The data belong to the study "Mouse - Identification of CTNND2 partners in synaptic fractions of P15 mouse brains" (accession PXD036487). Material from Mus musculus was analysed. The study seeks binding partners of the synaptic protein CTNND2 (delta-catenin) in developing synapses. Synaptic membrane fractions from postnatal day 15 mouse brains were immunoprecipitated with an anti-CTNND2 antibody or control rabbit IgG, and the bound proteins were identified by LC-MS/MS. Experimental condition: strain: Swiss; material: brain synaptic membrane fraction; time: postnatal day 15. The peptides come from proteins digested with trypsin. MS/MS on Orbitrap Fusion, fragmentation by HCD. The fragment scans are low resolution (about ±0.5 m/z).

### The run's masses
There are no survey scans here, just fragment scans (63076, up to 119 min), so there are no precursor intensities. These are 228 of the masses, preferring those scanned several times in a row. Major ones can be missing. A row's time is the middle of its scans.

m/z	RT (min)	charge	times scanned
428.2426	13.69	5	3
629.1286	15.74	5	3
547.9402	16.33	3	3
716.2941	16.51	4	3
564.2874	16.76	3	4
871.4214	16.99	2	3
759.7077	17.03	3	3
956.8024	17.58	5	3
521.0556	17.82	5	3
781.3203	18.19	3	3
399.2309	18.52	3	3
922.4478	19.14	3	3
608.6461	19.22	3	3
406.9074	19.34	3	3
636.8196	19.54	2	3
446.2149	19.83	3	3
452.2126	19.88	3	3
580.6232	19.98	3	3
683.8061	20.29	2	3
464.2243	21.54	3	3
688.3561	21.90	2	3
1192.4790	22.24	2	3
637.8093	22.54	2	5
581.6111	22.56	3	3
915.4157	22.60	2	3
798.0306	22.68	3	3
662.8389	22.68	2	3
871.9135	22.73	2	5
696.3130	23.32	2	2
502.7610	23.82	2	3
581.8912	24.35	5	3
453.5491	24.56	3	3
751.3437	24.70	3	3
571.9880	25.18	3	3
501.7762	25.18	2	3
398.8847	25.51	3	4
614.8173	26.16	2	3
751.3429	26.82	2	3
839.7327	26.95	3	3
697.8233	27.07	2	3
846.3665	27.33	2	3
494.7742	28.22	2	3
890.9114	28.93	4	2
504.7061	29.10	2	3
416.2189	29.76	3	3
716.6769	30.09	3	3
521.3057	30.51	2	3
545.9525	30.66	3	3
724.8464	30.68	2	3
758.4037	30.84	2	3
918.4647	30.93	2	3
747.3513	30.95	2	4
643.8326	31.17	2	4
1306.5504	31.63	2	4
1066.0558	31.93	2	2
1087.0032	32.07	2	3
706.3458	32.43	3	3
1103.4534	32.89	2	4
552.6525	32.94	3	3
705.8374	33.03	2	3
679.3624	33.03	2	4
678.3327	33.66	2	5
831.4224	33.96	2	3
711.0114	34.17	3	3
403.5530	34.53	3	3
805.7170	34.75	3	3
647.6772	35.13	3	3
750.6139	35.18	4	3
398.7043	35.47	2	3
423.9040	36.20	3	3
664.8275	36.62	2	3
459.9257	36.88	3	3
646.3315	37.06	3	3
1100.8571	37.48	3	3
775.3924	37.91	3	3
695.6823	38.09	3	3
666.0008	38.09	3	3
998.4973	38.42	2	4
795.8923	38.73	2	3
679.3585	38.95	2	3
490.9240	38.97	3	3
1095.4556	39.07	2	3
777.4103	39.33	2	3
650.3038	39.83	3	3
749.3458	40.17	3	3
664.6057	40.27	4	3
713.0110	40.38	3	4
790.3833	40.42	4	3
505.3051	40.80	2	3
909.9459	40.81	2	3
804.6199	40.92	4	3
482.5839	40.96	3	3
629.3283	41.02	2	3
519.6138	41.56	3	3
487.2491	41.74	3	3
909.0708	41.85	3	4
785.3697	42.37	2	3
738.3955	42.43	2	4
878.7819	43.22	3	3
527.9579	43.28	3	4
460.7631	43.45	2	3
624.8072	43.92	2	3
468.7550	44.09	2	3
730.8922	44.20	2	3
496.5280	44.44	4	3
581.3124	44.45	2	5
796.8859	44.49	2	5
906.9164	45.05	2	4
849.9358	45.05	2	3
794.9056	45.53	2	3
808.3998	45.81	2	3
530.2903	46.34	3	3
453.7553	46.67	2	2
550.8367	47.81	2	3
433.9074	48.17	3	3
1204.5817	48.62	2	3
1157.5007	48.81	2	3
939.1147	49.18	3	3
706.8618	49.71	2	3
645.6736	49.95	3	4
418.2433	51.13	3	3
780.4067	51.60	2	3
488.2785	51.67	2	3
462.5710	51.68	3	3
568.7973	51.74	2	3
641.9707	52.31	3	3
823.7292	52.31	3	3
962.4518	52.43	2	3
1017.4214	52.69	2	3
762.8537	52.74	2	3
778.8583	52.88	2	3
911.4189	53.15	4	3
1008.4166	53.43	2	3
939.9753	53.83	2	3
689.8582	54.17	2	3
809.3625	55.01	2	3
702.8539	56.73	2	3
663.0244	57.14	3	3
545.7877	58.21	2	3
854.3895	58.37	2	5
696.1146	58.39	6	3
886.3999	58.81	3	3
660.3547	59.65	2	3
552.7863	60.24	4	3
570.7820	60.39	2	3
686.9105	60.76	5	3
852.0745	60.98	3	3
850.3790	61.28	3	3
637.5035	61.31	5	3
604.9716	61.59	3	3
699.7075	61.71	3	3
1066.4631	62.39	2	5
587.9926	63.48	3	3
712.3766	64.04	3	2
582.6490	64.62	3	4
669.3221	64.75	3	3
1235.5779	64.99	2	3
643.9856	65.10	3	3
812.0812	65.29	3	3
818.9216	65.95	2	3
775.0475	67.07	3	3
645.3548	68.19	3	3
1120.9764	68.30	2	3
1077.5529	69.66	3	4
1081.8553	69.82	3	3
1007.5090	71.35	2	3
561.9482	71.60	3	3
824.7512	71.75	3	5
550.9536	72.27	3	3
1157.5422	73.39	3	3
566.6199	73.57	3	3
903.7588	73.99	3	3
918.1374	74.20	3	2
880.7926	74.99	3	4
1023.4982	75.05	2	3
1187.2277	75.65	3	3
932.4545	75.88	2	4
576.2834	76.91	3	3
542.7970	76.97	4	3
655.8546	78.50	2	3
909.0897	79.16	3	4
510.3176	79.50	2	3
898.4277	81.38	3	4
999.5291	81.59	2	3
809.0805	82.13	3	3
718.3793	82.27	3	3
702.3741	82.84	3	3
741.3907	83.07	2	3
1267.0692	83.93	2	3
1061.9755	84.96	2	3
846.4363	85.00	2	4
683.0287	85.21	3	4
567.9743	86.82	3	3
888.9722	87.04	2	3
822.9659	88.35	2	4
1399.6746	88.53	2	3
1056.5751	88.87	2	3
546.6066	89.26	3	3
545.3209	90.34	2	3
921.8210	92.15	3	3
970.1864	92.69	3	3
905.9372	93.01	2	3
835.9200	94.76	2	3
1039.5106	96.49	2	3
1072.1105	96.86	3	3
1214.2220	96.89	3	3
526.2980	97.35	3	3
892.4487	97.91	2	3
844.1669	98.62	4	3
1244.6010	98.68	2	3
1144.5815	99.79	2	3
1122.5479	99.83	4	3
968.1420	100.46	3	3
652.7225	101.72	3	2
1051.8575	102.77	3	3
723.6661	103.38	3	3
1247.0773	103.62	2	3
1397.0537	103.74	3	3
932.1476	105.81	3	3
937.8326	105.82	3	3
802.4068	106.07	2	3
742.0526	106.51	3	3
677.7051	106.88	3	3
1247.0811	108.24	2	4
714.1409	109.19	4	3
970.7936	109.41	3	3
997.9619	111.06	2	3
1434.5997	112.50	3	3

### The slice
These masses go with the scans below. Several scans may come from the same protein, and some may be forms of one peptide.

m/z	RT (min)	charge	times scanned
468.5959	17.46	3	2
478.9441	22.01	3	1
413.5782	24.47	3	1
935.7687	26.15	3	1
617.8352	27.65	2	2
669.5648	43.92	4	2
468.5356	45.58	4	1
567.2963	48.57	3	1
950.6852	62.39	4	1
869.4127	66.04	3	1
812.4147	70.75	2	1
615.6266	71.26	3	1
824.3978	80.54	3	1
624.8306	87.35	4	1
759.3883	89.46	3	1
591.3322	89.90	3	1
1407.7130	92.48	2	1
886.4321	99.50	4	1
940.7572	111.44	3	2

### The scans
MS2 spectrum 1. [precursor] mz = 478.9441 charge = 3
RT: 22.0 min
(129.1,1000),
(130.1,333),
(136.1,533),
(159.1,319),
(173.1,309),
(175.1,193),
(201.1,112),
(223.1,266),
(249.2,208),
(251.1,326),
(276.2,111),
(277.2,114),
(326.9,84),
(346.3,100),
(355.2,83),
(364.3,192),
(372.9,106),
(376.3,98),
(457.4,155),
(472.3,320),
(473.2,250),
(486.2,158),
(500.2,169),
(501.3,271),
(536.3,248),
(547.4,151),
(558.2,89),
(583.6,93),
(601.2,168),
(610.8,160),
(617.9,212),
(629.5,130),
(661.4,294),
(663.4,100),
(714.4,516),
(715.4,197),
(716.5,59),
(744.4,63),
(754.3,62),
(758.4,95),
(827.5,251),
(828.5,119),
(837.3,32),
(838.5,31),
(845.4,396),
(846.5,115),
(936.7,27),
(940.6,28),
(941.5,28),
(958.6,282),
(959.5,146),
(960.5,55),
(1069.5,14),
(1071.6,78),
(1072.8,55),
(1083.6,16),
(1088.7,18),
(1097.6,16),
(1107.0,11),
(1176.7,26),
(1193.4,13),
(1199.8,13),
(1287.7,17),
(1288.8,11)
Shortlist:
- LSYLLSEKPKEK - near certain, 99%
Annotation: 129.1 -> y1-H2O; 136.1 -> imm(Y); 845.4 -> y7; 251.1 -> y4²⁺; 173.1 -> a2; 661.4 -> y11²⁺; 958.6 -> y8; 501.3 -> y4; 536.3 -> y9²⁺; 617.9 -> y10²⁺; 364.3 -> b3; 959.5 -> y8 M+1; 629.5 -> y5; 846.5 -> y7 M+1; 201.1 -> b2; 276.2 -> y2; 346.3 -> b3-H2O; 758.4 -> y6; 1071.6 -> y9; 941.5 -> y8-NH3; 940.6 -> y8-H2O

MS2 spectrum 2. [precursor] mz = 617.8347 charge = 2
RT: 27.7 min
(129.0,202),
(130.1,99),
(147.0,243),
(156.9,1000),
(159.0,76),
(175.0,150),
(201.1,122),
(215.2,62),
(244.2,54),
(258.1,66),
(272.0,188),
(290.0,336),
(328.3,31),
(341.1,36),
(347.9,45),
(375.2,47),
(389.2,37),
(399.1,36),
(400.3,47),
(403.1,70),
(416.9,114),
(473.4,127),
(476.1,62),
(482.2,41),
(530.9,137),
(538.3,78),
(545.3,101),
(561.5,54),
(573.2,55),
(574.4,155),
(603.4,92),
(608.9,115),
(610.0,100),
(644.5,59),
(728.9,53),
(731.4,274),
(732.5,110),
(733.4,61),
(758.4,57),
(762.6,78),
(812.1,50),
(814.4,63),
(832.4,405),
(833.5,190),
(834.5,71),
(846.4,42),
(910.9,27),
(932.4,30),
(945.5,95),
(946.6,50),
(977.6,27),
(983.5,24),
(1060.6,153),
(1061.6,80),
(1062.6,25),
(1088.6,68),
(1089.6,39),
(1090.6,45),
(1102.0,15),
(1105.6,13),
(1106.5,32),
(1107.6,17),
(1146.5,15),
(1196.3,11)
Shortlist:
- SSDLTSVRLEK - near certain, 99%
Annotation: 156.9 -> b2-H2O; 832.4 -> y7; 290.0 -> b3; 731.4 -> y6; 147.0 -> y1 or a2; 129.0 -> y1-H2O; 833.5 -> y7 M+1; 272.0 -> b3-H2O; 574.4 -> y10²⁺; 1060.6 -> y9; 175.0 -> b2; 530.9 -> y9²⁺; 473.4 -> y8²⁺; 608.9 -> precursor-H2O²⁺; 416.9 -> y7²⁺; 732.5 -> y6 M+1; 545.3 -> y4; 945.5 -> y8; 1061.6 -> y9 M+1; 403.1 -> b4; 1088.6 -> b10; 258.1 -> y2-H2O; 814.4 -> y7-H2O; 644.5 -> y5; 573.2 -> b6-H2O; 946.6 -> y8 M+1; 375.2 -> a4; 846.4 -> b8; 1089.6 -> b10 M+1; 389.2 -> y3

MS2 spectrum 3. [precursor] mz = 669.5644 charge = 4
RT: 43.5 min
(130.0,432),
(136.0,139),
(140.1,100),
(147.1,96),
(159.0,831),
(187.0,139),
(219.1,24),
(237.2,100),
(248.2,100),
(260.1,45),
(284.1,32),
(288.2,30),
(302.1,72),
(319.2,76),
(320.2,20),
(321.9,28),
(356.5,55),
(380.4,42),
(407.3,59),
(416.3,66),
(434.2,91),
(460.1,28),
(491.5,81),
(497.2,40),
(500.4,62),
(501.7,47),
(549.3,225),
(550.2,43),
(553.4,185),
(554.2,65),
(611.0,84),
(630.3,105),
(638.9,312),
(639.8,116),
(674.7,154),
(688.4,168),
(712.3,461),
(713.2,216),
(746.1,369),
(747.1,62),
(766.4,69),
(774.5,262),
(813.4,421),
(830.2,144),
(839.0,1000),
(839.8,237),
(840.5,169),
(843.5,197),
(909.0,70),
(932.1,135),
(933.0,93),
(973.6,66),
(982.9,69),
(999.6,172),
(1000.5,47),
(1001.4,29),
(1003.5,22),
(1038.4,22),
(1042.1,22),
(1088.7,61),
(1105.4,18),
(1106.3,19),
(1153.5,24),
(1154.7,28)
Shortlist:
- EVSPDPSTTGAASPASSSAGGSVARGEDK - very likely, 90%
Annotation: 712.3 -> b7; 130.0 -> y1-NH3; 813.4 -> b8; 774.5 -> y7; 713.2 -> b7 M+1; 843.5 -> y8-H2O or y28-H2O³⁺; 932.1 -> y21²⁺; 147.1 -> y1; 611.0 -> y13²⁺; 973.6 -> y22-H2O²⁺; 288.2 -> a3

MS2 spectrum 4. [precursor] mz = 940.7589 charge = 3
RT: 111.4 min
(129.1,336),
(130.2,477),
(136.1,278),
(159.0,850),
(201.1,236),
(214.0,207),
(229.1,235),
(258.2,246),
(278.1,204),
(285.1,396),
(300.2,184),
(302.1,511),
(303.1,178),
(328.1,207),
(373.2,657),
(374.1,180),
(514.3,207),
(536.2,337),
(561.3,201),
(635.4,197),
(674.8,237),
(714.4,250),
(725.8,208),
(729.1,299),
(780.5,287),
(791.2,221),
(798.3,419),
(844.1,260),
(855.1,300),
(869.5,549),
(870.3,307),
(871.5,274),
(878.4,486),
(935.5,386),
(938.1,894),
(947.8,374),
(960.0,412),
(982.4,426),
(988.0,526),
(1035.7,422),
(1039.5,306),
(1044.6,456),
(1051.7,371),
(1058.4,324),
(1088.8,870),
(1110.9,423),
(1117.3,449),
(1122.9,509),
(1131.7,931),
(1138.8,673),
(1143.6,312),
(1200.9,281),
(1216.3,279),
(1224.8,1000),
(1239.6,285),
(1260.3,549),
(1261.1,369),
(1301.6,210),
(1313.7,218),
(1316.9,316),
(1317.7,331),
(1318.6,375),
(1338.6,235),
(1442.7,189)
Shortlist:
- WDAWSSLGDMTKEEAMIAYVEEMK - near certain, 99%
Annotation: 1224.8 -> y21²⁺; 1131.7 -> y20²⁺; 159.0 -> imm(W); 373.2 -> b3; 869.5 -> y7; 1260.3 -> y22²⁺; 988.0 -> y17²⁺; 302.1 -> b2; 1044.6 -> y18²⁺; 982.4 -> y8; 798.3 -> y6; 536.2 -> y4; 129.1 -> y1-H2O; 1317.7 -> y23²⁺; 870.3 -> y7 M+1; 136.1 -> imm(Y); 1313.7 -> y11; 725.8 -> y19³⁺; 278.1 -> y2; 635.4 -> y5; 1442.7 -> y12; 374.1 -> b3 M+1

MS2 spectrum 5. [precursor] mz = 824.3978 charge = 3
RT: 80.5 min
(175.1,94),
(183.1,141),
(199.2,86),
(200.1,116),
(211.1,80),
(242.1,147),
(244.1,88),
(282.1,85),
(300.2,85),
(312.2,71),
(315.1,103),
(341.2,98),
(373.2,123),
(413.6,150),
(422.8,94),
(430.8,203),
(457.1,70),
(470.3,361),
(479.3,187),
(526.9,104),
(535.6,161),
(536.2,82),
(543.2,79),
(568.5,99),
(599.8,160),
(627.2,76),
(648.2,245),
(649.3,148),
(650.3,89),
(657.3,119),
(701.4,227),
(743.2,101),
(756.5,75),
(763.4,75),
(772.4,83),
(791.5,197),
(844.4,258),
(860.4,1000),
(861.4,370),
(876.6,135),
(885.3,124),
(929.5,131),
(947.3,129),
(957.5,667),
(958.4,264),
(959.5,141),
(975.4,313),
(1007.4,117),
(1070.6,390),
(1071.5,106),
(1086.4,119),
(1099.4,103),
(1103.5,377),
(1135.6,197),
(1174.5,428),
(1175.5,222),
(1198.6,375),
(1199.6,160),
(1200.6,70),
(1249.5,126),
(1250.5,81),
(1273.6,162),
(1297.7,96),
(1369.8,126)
Shortlist:
- NRDVEETLLQVAQDPDCGDVVR - near certain, 99%
Annotation: 860.4 -> y8; 957.5 -> b8; 1174.5 -> y11; 1070.6 -> b9; 1103.5 -> y10; 1198.6 -> b10; 861.4 -> y8 M+1; 470.3 -> y4-H2O or b8-H2O²⁺; 975.4 -> y9; 844.4 -> b7; 648.2 -> y6; 701.4 -> y13²⁺; 1175.5 -> y11 M+1; 430.8 -> y8²⁺; 479.3 -> b8²⁺; 1273.6 -> y12; 1199.6 -> b10 M+1; 599.8 -> b10²⁺; 929.5 -> y17²⁺ or a8; 373.2 -> y3; 1086.4 -> y10-NH3; 1071.5 -> b9 M+1; 1099.4 -> b20²⁺; 743.2 -> b6; 1297.7 -> b11; 422.8 -> b7²⁺; 175.1 -> y1; 763.4 -> y7

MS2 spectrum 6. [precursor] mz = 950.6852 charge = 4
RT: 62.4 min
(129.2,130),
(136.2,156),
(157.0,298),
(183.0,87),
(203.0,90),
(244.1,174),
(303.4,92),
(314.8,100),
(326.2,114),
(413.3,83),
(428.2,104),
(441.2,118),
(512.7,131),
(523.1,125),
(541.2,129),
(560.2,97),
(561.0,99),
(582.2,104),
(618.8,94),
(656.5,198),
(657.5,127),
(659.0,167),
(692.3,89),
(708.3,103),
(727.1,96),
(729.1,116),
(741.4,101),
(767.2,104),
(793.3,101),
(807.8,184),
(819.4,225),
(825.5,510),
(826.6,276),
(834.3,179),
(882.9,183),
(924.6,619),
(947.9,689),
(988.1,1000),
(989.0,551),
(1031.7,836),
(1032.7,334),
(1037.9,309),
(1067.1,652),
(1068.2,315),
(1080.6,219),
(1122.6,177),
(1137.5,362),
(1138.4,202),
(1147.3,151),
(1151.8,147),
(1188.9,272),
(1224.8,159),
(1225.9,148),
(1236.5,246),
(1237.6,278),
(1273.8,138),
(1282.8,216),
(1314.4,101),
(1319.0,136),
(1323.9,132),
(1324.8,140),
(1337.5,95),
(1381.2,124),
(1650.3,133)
Shortlist:
- RGDVLDYSSSGVSTNEASPLDPITEEDEKSDQSGSK - very likely, 90%
Annotation: 988.1 -> y18²⁺; 1031.7 -> y19²⁺; 1067.1 -> y20²⁺; 825.5 -> y15²⁺; 1137.5 -> b11; 1188.9 -> y22²⁺; 1236.5 -> b12; 819.4 -> b7; 1080.6 -> y10 or b10; 1282.8 -> y24²⁺; 1138.4 -> b11 M+1; 656.5 -> b6; 1122.6 -> y21-H2O²⁺; 136.2 -> imm(Y); 1273.8 -> y24-H2O²⁺; 129.2 -> a1 or y1-H2O; 428.2 -> b4; 708.3 -> y7; 618.8 -> b12²⁺

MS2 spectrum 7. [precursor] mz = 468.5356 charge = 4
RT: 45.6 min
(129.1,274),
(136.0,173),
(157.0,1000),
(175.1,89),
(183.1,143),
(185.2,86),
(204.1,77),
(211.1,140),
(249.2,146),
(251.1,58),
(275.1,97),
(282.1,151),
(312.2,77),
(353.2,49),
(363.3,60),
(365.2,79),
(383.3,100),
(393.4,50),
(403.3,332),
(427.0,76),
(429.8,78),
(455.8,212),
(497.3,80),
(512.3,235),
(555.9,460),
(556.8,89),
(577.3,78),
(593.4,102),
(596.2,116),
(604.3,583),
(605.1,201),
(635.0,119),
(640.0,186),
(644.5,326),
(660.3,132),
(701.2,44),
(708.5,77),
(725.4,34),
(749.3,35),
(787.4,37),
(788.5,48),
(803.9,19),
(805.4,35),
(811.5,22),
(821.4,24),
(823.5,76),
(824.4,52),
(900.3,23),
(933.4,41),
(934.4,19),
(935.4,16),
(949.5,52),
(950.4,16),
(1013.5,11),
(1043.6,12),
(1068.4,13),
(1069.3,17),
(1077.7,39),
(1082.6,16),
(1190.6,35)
Shortlist:
- TPLAPLAPSLGKPSRIPR - near certain, 99%
Annotation: 157.0 -> y1-H2O or b3²⁺; 604.3 -> y11²⁺; 555.9 -> y10²⁺; 403.3 -> y11³⁺; 512.3 -> y9²⁺; 455.8 -> y8²⁺; 640.0 -> y12²⁺; 593.4 -> b6; 383.3 -> b4; 175.1 -> y1; 497.3 -> y14³⁺; 312.2 -> b3; 708.5 -> y6-NH3; 363.3 -> y6²⁺; 725.4 -> y6

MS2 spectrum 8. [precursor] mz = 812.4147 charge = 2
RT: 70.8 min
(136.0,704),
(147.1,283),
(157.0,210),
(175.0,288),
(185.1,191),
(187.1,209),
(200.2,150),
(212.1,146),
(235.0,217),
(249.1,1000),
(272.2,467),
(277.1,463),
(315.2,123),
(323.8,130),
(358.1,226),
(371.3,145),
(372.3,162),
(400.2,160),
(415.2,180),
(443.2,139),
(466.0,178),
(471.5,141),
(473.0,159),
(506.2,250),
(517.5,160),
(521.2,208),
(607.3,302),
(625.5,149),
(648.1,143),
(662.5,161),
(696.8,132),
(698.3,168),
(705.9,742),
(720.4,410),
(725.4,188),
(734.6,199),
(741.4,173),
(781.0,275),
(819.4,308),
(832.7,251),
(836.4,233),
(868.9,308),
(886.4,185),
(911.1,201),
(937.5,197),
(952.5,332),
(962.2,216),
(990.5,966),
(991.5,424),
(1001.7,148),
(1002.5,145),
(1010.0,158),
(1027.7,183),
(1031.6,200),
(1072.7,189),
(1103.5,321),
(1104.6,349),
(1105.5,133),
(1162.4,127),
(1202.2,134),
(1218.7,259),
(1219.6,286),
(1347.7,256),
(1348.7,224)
Shortlist:
- YLEDLGNVLTSSNAK - near certain, 99%
Annotation: 249.1 -> a2; 990.5 -> y10; 277.1 -> b2; 991.5 -> y10 M+1; 720.4 -> y7; 1103.5 -> y11; 819.4 -> y8; 607.3 -> y6; 147.1 -> y1; 1218.7 -> y12; 1347.7 -> y13; 506.2 -> y5; 1348.7 -> y13 M+1; 521.2 -> b4; 886.4 -> b8-H2O; 315.2 -> y3-NH3

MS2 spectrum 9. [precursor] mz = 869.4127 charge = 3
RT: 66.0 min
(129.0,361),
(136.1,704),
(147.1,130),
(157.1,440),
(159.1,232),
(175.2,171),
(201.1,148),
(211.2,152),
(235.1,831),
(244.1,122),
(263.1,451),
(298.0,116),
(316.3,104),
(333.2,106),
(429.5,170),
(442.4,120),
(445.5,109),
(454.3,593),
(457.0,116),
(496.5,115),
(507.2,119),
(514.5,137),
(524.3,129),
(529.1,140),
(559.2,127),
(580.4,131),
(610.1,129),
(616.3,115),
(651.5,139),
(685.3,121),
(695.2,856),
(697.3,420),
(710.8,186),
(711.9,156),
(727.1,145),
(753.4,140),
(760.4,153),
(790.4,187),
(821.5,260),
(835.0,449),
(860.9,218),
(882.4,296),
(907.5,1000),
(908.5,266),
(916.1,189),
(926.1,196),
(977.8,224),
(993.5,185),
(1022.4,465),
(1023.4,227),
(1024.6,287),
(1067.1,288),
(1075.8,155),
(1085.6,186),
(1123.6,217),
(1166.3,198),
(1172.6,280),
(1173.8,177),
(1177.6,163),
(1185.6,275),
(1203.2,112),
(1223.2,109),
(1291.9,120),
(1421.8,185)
Shortlist:
- YVVDSSKPSTDLEYDPLSNYSAR - very likely, 90%
Annotation: 907.5 -> y8; 235.1 -> a2; 136.1 -> imm(Y); 454.3 -> y8²⁺; 1022.4 -> y9; 263.1 -> b2; 157.1 -> y1-H2O; 697.3 -> y6; 1185.6 -> y10; 908.5 -> y8 M+1; 1023.4 -> y9 M+1; 1421.8 -> b13; 175.2 -> y1; 610.1 -> y5; 496.5 -> y4; 333.2 -> y3

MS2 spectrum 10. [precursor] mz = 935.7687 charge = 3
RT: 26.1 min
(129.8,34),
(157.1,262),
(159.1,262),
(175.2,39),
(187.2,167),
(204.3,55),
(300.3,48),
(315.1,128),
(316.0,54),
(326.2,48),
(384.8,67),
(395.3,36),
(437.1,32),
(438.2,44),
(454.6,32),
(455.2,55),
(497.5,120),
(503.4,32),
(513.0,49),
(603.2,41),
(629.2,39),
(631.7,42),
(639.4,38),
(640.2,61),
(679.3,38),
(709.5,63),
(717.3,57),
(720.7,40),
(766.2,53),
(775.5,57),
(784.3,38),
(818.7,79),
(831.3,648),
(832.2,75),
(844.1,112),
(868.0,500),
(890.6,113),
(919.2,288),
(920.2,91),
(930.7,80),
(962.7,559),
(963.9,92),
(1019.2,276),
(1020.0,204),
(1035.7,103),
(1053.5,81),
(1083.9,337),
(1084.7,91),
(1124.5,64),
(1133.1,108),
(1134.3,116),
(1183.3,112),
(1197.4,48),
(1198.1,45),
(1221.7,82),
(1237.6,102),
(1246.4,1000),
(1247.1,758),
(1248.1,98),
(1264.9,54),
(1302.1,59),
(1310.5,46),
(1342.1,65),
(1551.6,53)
Shortlist:
- SVQPEVELSGGSGSGGDEGADESRGASRK - very likely, 90%
Annotation: 1246.4 -> y26²⁺; 831.3 -> y26³⁺; 962.7 -> y21²⁺; 868.0 -> y27-H2O³⁺; 1083.9 -> y23²⁺; 919.2 -> y20²⁺; 1019.2 -> y22²⁺; 159.1 -> a2; 187.2 -> b2; 315.1 -> b3; 890.6 -> y8 or y19²⁺; 1133.1 -> y24²⁺; 818.7 -> y17²⁺; 640.2 -> b6; 395.3 -> b4-NH3; 503.4 -> y9²⁺

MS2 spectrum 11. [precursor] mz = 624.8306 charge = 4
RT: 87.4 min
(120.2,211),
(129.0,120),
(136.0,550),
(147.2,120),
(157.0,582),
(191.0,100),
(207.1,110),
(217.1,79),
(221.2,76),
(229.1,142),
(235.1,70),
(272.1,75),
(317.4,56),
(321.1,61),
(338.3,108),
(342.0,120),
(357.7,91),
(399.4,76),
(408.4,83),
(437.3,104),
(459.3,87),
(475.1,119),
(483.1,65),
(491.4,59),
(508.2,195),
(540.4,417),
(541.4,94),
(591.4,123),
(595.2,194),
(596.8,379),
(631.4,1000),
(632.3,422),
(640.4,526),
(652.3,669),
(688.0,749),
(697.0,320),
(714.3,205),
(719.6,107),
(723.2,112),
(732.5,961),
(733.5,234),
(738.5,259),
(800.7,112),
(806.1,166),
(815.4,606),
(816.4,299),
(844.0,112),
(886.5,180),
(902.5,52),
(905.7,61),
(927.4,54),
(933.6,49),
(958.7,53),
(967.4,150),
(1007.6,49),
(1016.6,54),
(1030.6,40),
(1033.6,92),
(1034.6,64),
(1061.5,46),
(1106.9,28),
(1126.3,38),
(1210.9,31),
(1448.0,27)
Shortlist:
- RILAHFPEDLSLAFAYGSAVYR - near certain, 99%
Annotation: 631.4 -> b11-H2O²⁺; 732.5 -> b13²⁺; 652.3 -> y6; 815.4 -> y7; 157.0 -> y1-H2O; 136.0 -> imm(Y); 640.4 -> b11²⁺; 540.4 -> b9²⁺; 596.8 -> b10²⁺; 697.0 -> b12²⁺; 816.4 -> y7 M+1; 738.5 -> b6; 120.2 -> imm(F); 508.2 -> y4; 595.2 -> y5; 886.5 -> y8; 806.1 -> b14²⁺; 591.4 -> b5; 129.0 -> a1; 338.3 -> y2; 437.3 -> y3; 1033.6 -> y9; 408.4 -> y7²⁺; 1034.6 -> y9 M+1; 321.1 -> y2-NH3; 491.4 -> y4-NH3; 1016.6 -> y9-NH3; 1061.5 -> b9-H2O; 1030.6 -> b19²⁺

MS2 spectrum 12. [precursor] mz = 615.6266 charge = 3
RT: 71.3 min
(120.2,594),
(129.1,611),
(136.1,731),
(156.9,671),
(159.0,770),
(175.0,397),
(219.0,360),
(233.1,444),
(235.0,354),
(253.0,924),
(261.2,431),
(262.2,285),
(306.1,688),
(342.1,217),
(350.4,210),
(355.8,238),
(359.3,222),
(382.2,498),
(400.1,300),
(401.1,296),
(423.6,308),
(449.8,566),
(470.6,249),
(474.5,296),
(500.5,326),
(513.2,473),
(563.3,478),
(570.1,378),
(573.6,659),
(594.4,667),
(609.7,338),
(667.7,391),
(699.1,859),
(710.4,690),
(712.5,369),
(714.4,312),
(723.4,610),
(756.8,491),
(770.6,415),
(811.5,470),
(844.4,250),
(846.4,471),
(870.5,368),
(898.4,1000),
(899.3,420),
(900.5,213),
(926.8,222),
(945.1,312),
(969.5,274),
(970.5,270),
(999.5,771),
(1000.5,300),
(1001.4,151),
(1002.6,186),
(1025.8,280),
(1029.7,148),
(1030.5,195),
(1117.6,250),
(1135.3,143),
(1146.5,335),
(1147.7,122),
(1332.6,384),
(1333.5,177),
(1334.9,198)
Shortlist:
- HDFIGEFTSTFKEMR - near certain, 99%
Annotation: 898.4 -> y7; 253.0 -> b2; 699.1 -> b6; 999.5 -> y8; 710.4 -> y5; 306.1 -> y2; 573.6 -> y9²⁺; 723.4 -> y12²⁺; 120.2 -> imm(F); 449.8 -> y7²⁺; 563.3 -> y4; 513.2 -> b4; 846.4 -> b7; 811.5 -> y6; 899.3 -> y7 M+1; 770.6 -> b13²⁺; 175.0 -> y1; 1332.6 -> y11; 570.1 -> y14³⁺ or b5; 235.0 -> b2-H2O; 609.7 -> precursor-H2O³⁺; 1146.5 -> y9; 500.5 -> y8²⁺; 423.6 -> b7²⁺; 400.1 -> b3; 1000.5 -> y8 M+1; 474.5 -> b8²⁺; 355.8 -> y5²⁺; 350.4 -> b6²⁺; 1333.5 -> y11 M+1; 1135.3 -> b10; 1147.7 -> y9 M+1

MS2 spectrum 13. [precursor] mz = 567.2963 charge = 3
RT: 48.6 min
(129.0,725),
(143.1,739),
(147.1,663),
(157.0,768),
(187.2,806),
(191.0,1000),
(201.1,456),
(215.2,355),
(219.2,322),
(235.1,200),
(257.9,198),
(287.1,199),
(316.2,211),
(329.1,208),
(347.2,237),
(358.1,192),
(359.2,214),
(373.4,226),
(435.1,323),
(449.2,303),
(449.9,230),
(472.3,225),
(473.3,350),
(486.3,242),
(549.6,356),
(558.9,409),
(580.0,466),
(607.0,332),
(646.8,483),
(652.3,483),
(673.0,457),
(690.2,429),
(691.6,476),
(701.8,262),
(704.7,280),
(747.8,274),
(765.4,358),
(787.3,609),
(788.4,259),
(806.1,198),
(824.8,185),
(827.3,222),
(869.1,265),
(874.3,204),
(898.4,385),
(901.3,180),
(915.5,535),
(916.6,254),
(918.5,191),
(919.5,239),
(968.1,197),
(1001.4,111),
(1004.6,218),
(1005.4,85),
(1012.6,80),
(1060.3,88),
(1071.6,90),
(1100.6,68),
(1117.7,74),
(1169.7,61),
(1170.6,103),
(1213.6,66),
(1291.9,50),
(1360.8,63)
Shortlist:
- ISATGGEIEEEPAGVLK - very likely, 90%
Annotation: 129.0 -> y1-H2O; 147.1 -> y1; 201.1 -> b2; 558.9 -> b11²⁺; 607.0 -> b12²⁺ or y11²⁺; 486.3 -> y9²⁺; 373.4 -> b4; 359.2 -> y3

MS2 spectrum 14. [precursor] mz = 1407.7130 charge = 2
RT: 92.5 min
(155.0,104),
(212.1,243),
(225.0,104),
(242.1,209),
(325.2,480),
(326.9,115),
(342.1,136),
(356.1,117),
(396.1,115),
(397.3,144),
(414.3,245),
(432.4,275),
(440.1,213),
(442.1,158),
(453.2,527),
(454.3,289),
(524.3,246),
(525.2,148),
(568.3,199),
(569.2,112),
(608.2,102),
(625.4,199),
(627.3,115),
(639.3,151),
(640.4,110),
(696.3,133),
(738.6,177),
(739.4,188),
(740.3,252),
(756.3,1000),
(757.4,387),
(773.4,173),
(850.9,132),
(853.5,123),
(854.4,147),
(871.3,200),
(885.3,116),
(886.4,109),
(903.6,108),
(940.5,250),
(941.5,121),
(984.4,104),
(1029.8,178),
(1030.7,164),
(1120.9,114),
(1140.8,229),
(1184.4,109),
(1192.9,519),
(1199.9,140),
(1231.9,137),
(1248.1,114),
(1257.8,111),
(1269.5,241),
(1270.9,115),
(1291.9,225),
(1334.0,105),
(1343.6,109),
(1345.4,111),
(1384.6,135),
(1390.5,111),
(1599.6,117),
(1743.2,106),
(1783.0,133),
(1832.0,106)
Shortlist:
- LQEAANYIESPDRETILDPNLQATL - very likely, 90%
Annotation: 756.3 -> y7; 757.4 -> y7 M+1; 432.4 -> y4; 414.3 -> a4 or y4-H2O; 1291.9 -> b23²⁺; 242.1 -> b2; 871.3 -> y8; 739.4 -> y7-NH3; 773.4 -> b7-NH3; 442.1 -> b4; 854.4 -> y8-NH3; 1783.0 -> y16; 1599.6 -> b14-NH3; 885.3 -> b8-H2O; 627.3 -> b6; 903.6 -> b8; 225.0 -> b2-NH3; 984.4 -> y9

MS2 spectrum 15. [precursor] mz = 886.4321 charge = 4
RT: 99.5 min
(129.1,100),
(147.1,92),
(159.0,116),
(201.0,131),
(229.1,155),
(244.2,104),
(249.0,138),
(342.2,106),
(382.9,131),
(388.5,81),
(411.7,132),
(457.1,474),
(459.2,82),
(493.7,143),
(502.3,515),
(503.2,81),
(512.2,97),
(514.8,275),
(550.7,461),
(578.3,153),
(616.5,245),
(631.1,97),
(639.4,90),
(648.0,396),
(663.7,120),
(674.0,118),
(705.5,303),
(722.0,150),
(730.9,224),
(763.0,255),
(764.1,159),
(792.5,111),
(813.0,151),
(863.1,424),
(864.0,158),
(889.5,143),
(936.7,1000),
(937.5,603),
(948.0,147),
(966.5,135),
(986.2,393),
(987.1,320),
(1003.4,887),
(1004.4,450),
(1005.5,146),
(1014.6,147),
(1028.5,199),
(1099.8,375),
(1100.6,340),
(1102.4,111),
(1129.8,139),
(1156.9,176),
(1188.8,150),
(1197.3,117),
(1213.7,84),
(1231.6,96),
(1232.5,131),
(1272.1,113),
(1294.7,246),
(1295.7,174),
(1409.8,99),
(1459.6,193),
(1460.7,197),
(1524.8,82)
Shortlist:
- (-17.03)-QAGPSAHQENPMLDLVFTVDDPVAWHAMNLKK - near certain, 99%
Annotation: 936.7 -> y16²⁺; 1003.4 -> b10; 502.3 -> y4; 550.7 -> b11²⁺; 1004.4 -> b10 M+1; 863.1 -> y15²⁺; 648.0 -> y11²⁺; 986.2 -> y17²⁺; 1099.8 -> y19²⁺; 705.5 -> y12²⁺; 763.0 -> y13²⁺; 1294.7 -> y11; 616.5 -> b12²⁺; 1460.7 -> b14 M+1; 1459.6 -> b14; 1156.9 -> y20²⁺; 1295.7 -> y11 M+1; 1014.6 -> b28³⁺; 889.5 -> b9; 159.0 -> imm(W); 129.1 -> y1-H2O; 1409.8 -> y12; 1231.6 -> b12; 147.1 -> y1; 1524.8 -> y13; 503.2 -> y4 M+1

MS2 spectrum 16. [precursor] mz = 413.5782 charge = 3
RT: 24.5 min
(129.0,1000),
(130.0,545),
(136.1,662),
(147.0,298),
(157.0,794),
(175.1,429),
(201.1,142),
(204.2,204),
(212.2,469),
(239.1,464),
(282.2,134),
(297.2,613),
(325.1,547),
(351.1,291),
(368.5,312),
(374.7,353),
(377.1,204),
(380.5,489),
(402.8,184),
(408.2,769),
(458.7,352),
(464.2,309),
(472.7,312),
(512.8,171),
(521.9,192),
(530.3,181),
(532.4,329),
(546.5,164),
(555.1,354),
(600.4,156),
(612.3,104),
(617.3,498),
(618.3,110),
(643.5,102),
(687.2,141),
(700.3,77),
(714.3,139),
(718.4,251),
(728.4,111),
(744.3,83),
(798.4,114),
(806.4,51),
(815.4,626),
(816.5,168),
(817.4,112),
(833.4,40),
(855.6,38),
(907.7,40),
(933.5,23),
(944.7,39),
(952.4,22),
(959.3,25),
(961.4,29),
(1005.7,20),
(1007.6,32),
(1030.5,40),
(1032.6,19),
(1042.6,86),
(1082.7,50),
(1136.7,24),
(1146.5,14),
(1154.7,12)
Shortlist:
- VPGGLPTSNLRK - near certain, 99%
Annotation: 129.0 -> y1-H2O; 408.2 -> y7²⁺; 815.4 -> y7; 617.3 -> y5; 380.5 -> y11³⁺; 147.0 -> y1; 351.1 -> y6-NH3²⁺ or y6-H2O²⁺; 718.4 -> y6; 521.9 -> y10²⁺; 530.3 -> y4; 512.8 -> y10-H2O²⁺; 816.5 -> y7 M+1; 600.4 -> y5-NH3; 798.4 -> y7-NH3; 618.3 -> y5 M+1; 1042.6 -> y10; 700.3 -> y6-H2O; 806.4 -> b9-NH3

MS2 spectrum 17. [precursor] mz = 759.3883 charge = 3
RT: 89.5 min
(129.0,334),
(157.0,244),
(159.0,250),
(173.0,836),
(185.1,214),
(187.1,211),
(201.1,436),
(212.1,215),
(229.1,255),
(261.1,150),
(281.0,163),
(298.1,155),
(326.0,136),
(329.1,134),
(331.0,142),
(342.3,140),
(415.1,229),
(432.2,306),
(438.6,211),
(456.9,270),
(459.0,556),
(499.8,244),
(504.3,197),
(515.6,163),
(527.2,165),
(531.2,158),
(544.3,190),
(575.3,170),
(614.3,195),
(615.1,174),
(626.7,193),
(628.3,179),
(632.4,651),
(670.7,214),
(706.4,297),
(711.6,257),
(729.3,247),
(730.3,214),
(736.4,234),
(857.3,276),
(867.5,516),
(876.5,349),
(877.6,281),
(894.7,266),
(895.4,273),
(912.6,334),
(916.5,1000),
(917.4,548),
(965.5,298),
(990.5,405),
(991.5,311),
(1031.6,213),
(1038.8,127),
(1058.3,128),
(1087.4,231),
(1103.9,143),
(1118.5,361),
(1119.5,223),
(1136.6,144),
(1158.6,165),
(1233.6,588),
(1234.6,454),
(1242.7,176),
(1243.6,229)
Shortlist:
- TVKDSTPNSLDSDPLMAMLLK - near certain, 99%
Annotation: 916.5 -> y8; 173.0 -> a2; 632.4 -> b6; 1233.6 -> y11; 459.0 -> y8²⁺; 917.4 -> y8 M+1; 1234.6 -> y11 M+1; 201.1 -> b2; 1118.5 -> y10; 129.0 -> y1-H2O; 965.5 -> y18-H2O²⁺; 706.4 -> y6; 729.3 -> b7 or b14²⁺; 1119.5 -> y10 M+1; 1031.6 -> y9; 187.1 -> y3²⁺; 504.3 -> y4; 614.3 -> b6-H2O or b12-H2O²⁺; 575.3 -> y5; 1158.6 -> b11; 531.2 -> b5; 329.1 -> b3; 1038.8 -> y19²⁺

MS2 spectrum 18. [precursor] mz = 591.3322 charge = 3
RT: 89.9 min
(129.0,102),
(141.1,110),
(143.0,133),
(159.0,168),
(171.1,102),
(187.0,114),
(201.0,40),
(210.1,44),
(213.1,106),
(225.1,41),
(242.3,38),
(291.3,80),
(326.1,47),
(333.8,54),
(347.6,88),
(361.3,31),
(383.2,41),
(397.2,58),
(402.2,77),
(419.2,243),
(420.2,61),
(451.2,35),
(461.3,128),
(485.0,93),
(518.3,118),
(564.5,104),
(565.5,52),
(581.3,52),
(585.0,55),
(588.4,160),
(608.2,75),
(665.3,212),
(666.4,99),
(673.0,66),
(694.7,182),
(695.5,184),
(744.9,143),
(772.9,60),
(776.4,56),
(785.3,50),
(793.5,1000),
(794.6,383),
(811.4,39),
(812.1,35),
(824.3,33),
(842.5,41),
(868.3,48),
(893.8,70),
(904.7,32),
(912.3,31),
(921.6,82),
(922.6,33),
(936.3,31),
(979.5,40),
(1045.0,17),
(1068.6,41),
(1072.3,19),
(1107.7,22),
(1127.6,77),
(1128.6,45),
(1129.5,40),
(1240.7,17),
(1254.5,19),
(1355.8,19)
Shortlist:
- GEPVLRDIVQFVPFR - near certain, 98%
Annotation: 793.5 -> y13²⁺ or y6; 419.2 -> y3; 665.3 -> y5; 695.5 -> y11²⁺; 159.0 -> a2; 744.9 -> y12²⁺; 518.3 -> y4; 187.0 -> b2; 666.4 -> y5 M+1; 402.2 -> y3-NH3; 420.2 -> y3 M+1; 397.2 -> y6²⁺; 776.4 -> y6-NH3; 210.1 -> y3²⁺; 383.2 -> b4; 979.5 -> b9; 1107.7 -> b10

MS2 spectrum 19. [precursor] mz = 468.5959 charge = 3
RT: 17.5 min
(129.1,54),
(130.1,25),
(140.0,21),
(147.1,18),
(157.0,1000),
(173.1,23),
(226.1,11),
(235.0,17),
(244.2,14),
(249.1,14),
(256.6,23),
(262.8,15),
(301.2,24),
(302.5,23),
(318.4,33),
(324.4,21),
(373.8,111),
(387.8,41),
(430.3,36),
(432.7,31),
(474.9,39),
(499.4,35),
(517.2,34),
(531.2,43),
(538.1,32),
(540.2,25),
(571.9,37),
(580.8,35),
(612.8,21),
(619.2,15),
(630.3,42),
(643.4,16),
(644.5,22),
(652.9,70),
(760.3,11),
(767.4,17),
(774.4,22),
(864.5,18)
Shortlist:
- VGNRIPHLSEGPK - near certain, 99%
Annotation: 157.0 -> b2; 652.9 -> y12²⁺; 630.3 -> y6; 571.9 -> b11-H2O²⁺; 430.3 -> y4; 580.8 -> b11²⁺; 517.2 -> y5; 432.7 -> y8²⁺; 540.2 -> b5; 301.2 -> y3; 774.4 -> b7; 767.4 -> y7; 244.2 -> y2

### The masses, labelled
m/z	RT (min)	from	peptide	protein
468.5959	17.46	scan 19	VGNRIPHLSEGPK	Acbd5
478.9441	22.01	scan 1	LSYLLSEKPKEK	Tbrg4
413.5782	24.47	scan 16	VPGGLPTSNLRK	Nav1
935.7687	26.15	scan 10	SVQPEVELSGGSGSGGDEGADESRGASRK	Nav1
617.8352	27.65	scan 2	SSDLTSVRLEK	Acbd5
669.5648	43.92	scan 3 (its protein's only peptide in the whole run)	EVSPDPSTTGAASPASSSAGGSVARGEDK	Gata2 (rests on one peptide)
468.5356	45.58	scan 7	TPLAPLAPSLGKPSRIPR	Nav1
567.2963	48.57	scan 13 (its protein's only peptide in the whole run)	ISATGGEIEEEPAGVLK	Dysf (rests on one peptide)
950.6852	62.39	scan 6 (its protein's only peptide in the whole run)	RGDVLDYSSSGVSTNEASPLDPITEEDEKSDQSGSK	Kidins220 (rests on one peptide)
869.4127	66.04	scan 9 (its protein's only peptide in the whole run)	YVVDSSKPSTDLEYDPLSNYSAR	Rexo1 (rests on one peptide)
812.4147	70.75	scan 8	YLEDLGNVLTSSNAK	Acbd5
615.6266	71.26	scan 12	HDFIGEFTSTFKEMR	Cpne4
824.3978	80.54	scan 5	NRDVEETLLQVAQDPDCGDVVR	Tamm41
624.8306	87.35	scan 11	RILAHFPEDLSLAFAYGSAVYR	Tamm41
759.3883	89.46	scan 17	TVKDSTPNSLDSDPLMAMLLK	Nav1
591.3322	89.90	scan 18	GEPVLRDIVQFVPFR	Cpne4
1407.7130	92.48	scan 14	LQEAANYIESPDRETILDPNLQATL	Nav1
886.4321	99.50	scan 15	(-17.03)-QAGPSAHQENPMLDLVFTVDDPVAWHAMNLKK	Tamm41
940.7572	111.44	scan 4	WDAWSSLGDMTKEEAMIAYVEEMK	Acbd5

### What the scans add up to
- Scans 2, 4, 8 and 19: 4 peptides of Acyl-CoA-binding domain-containing protein 5 (Acbd5, A0A2I3BQ50). These scans cover residues 102-125, 159-169, 173-187 and 399-411 of its 520 residues.
- Scans 5, 11 and 15: 3 peptides of Phosphatidate cytidylyltransferase, mitochondrial (Tamm41, Q3TUH1). These scans cover residues 15-68 and 269-290 of its 337 residues.
- Scans 7, 10, 14, 16 and 17: 5 peptides of Neuron navigator 1 (Nav1, Q8CH77). These scans cover residues 8-36, 79-90, 162-179 and 1830-1875 of its 1875 residues.
- Scans 12 and 18: 2 peptides of Copine-4 (Cpne4, Q8BLR2). These scans cover residues 239-253 and 495-509 of its 557 residues.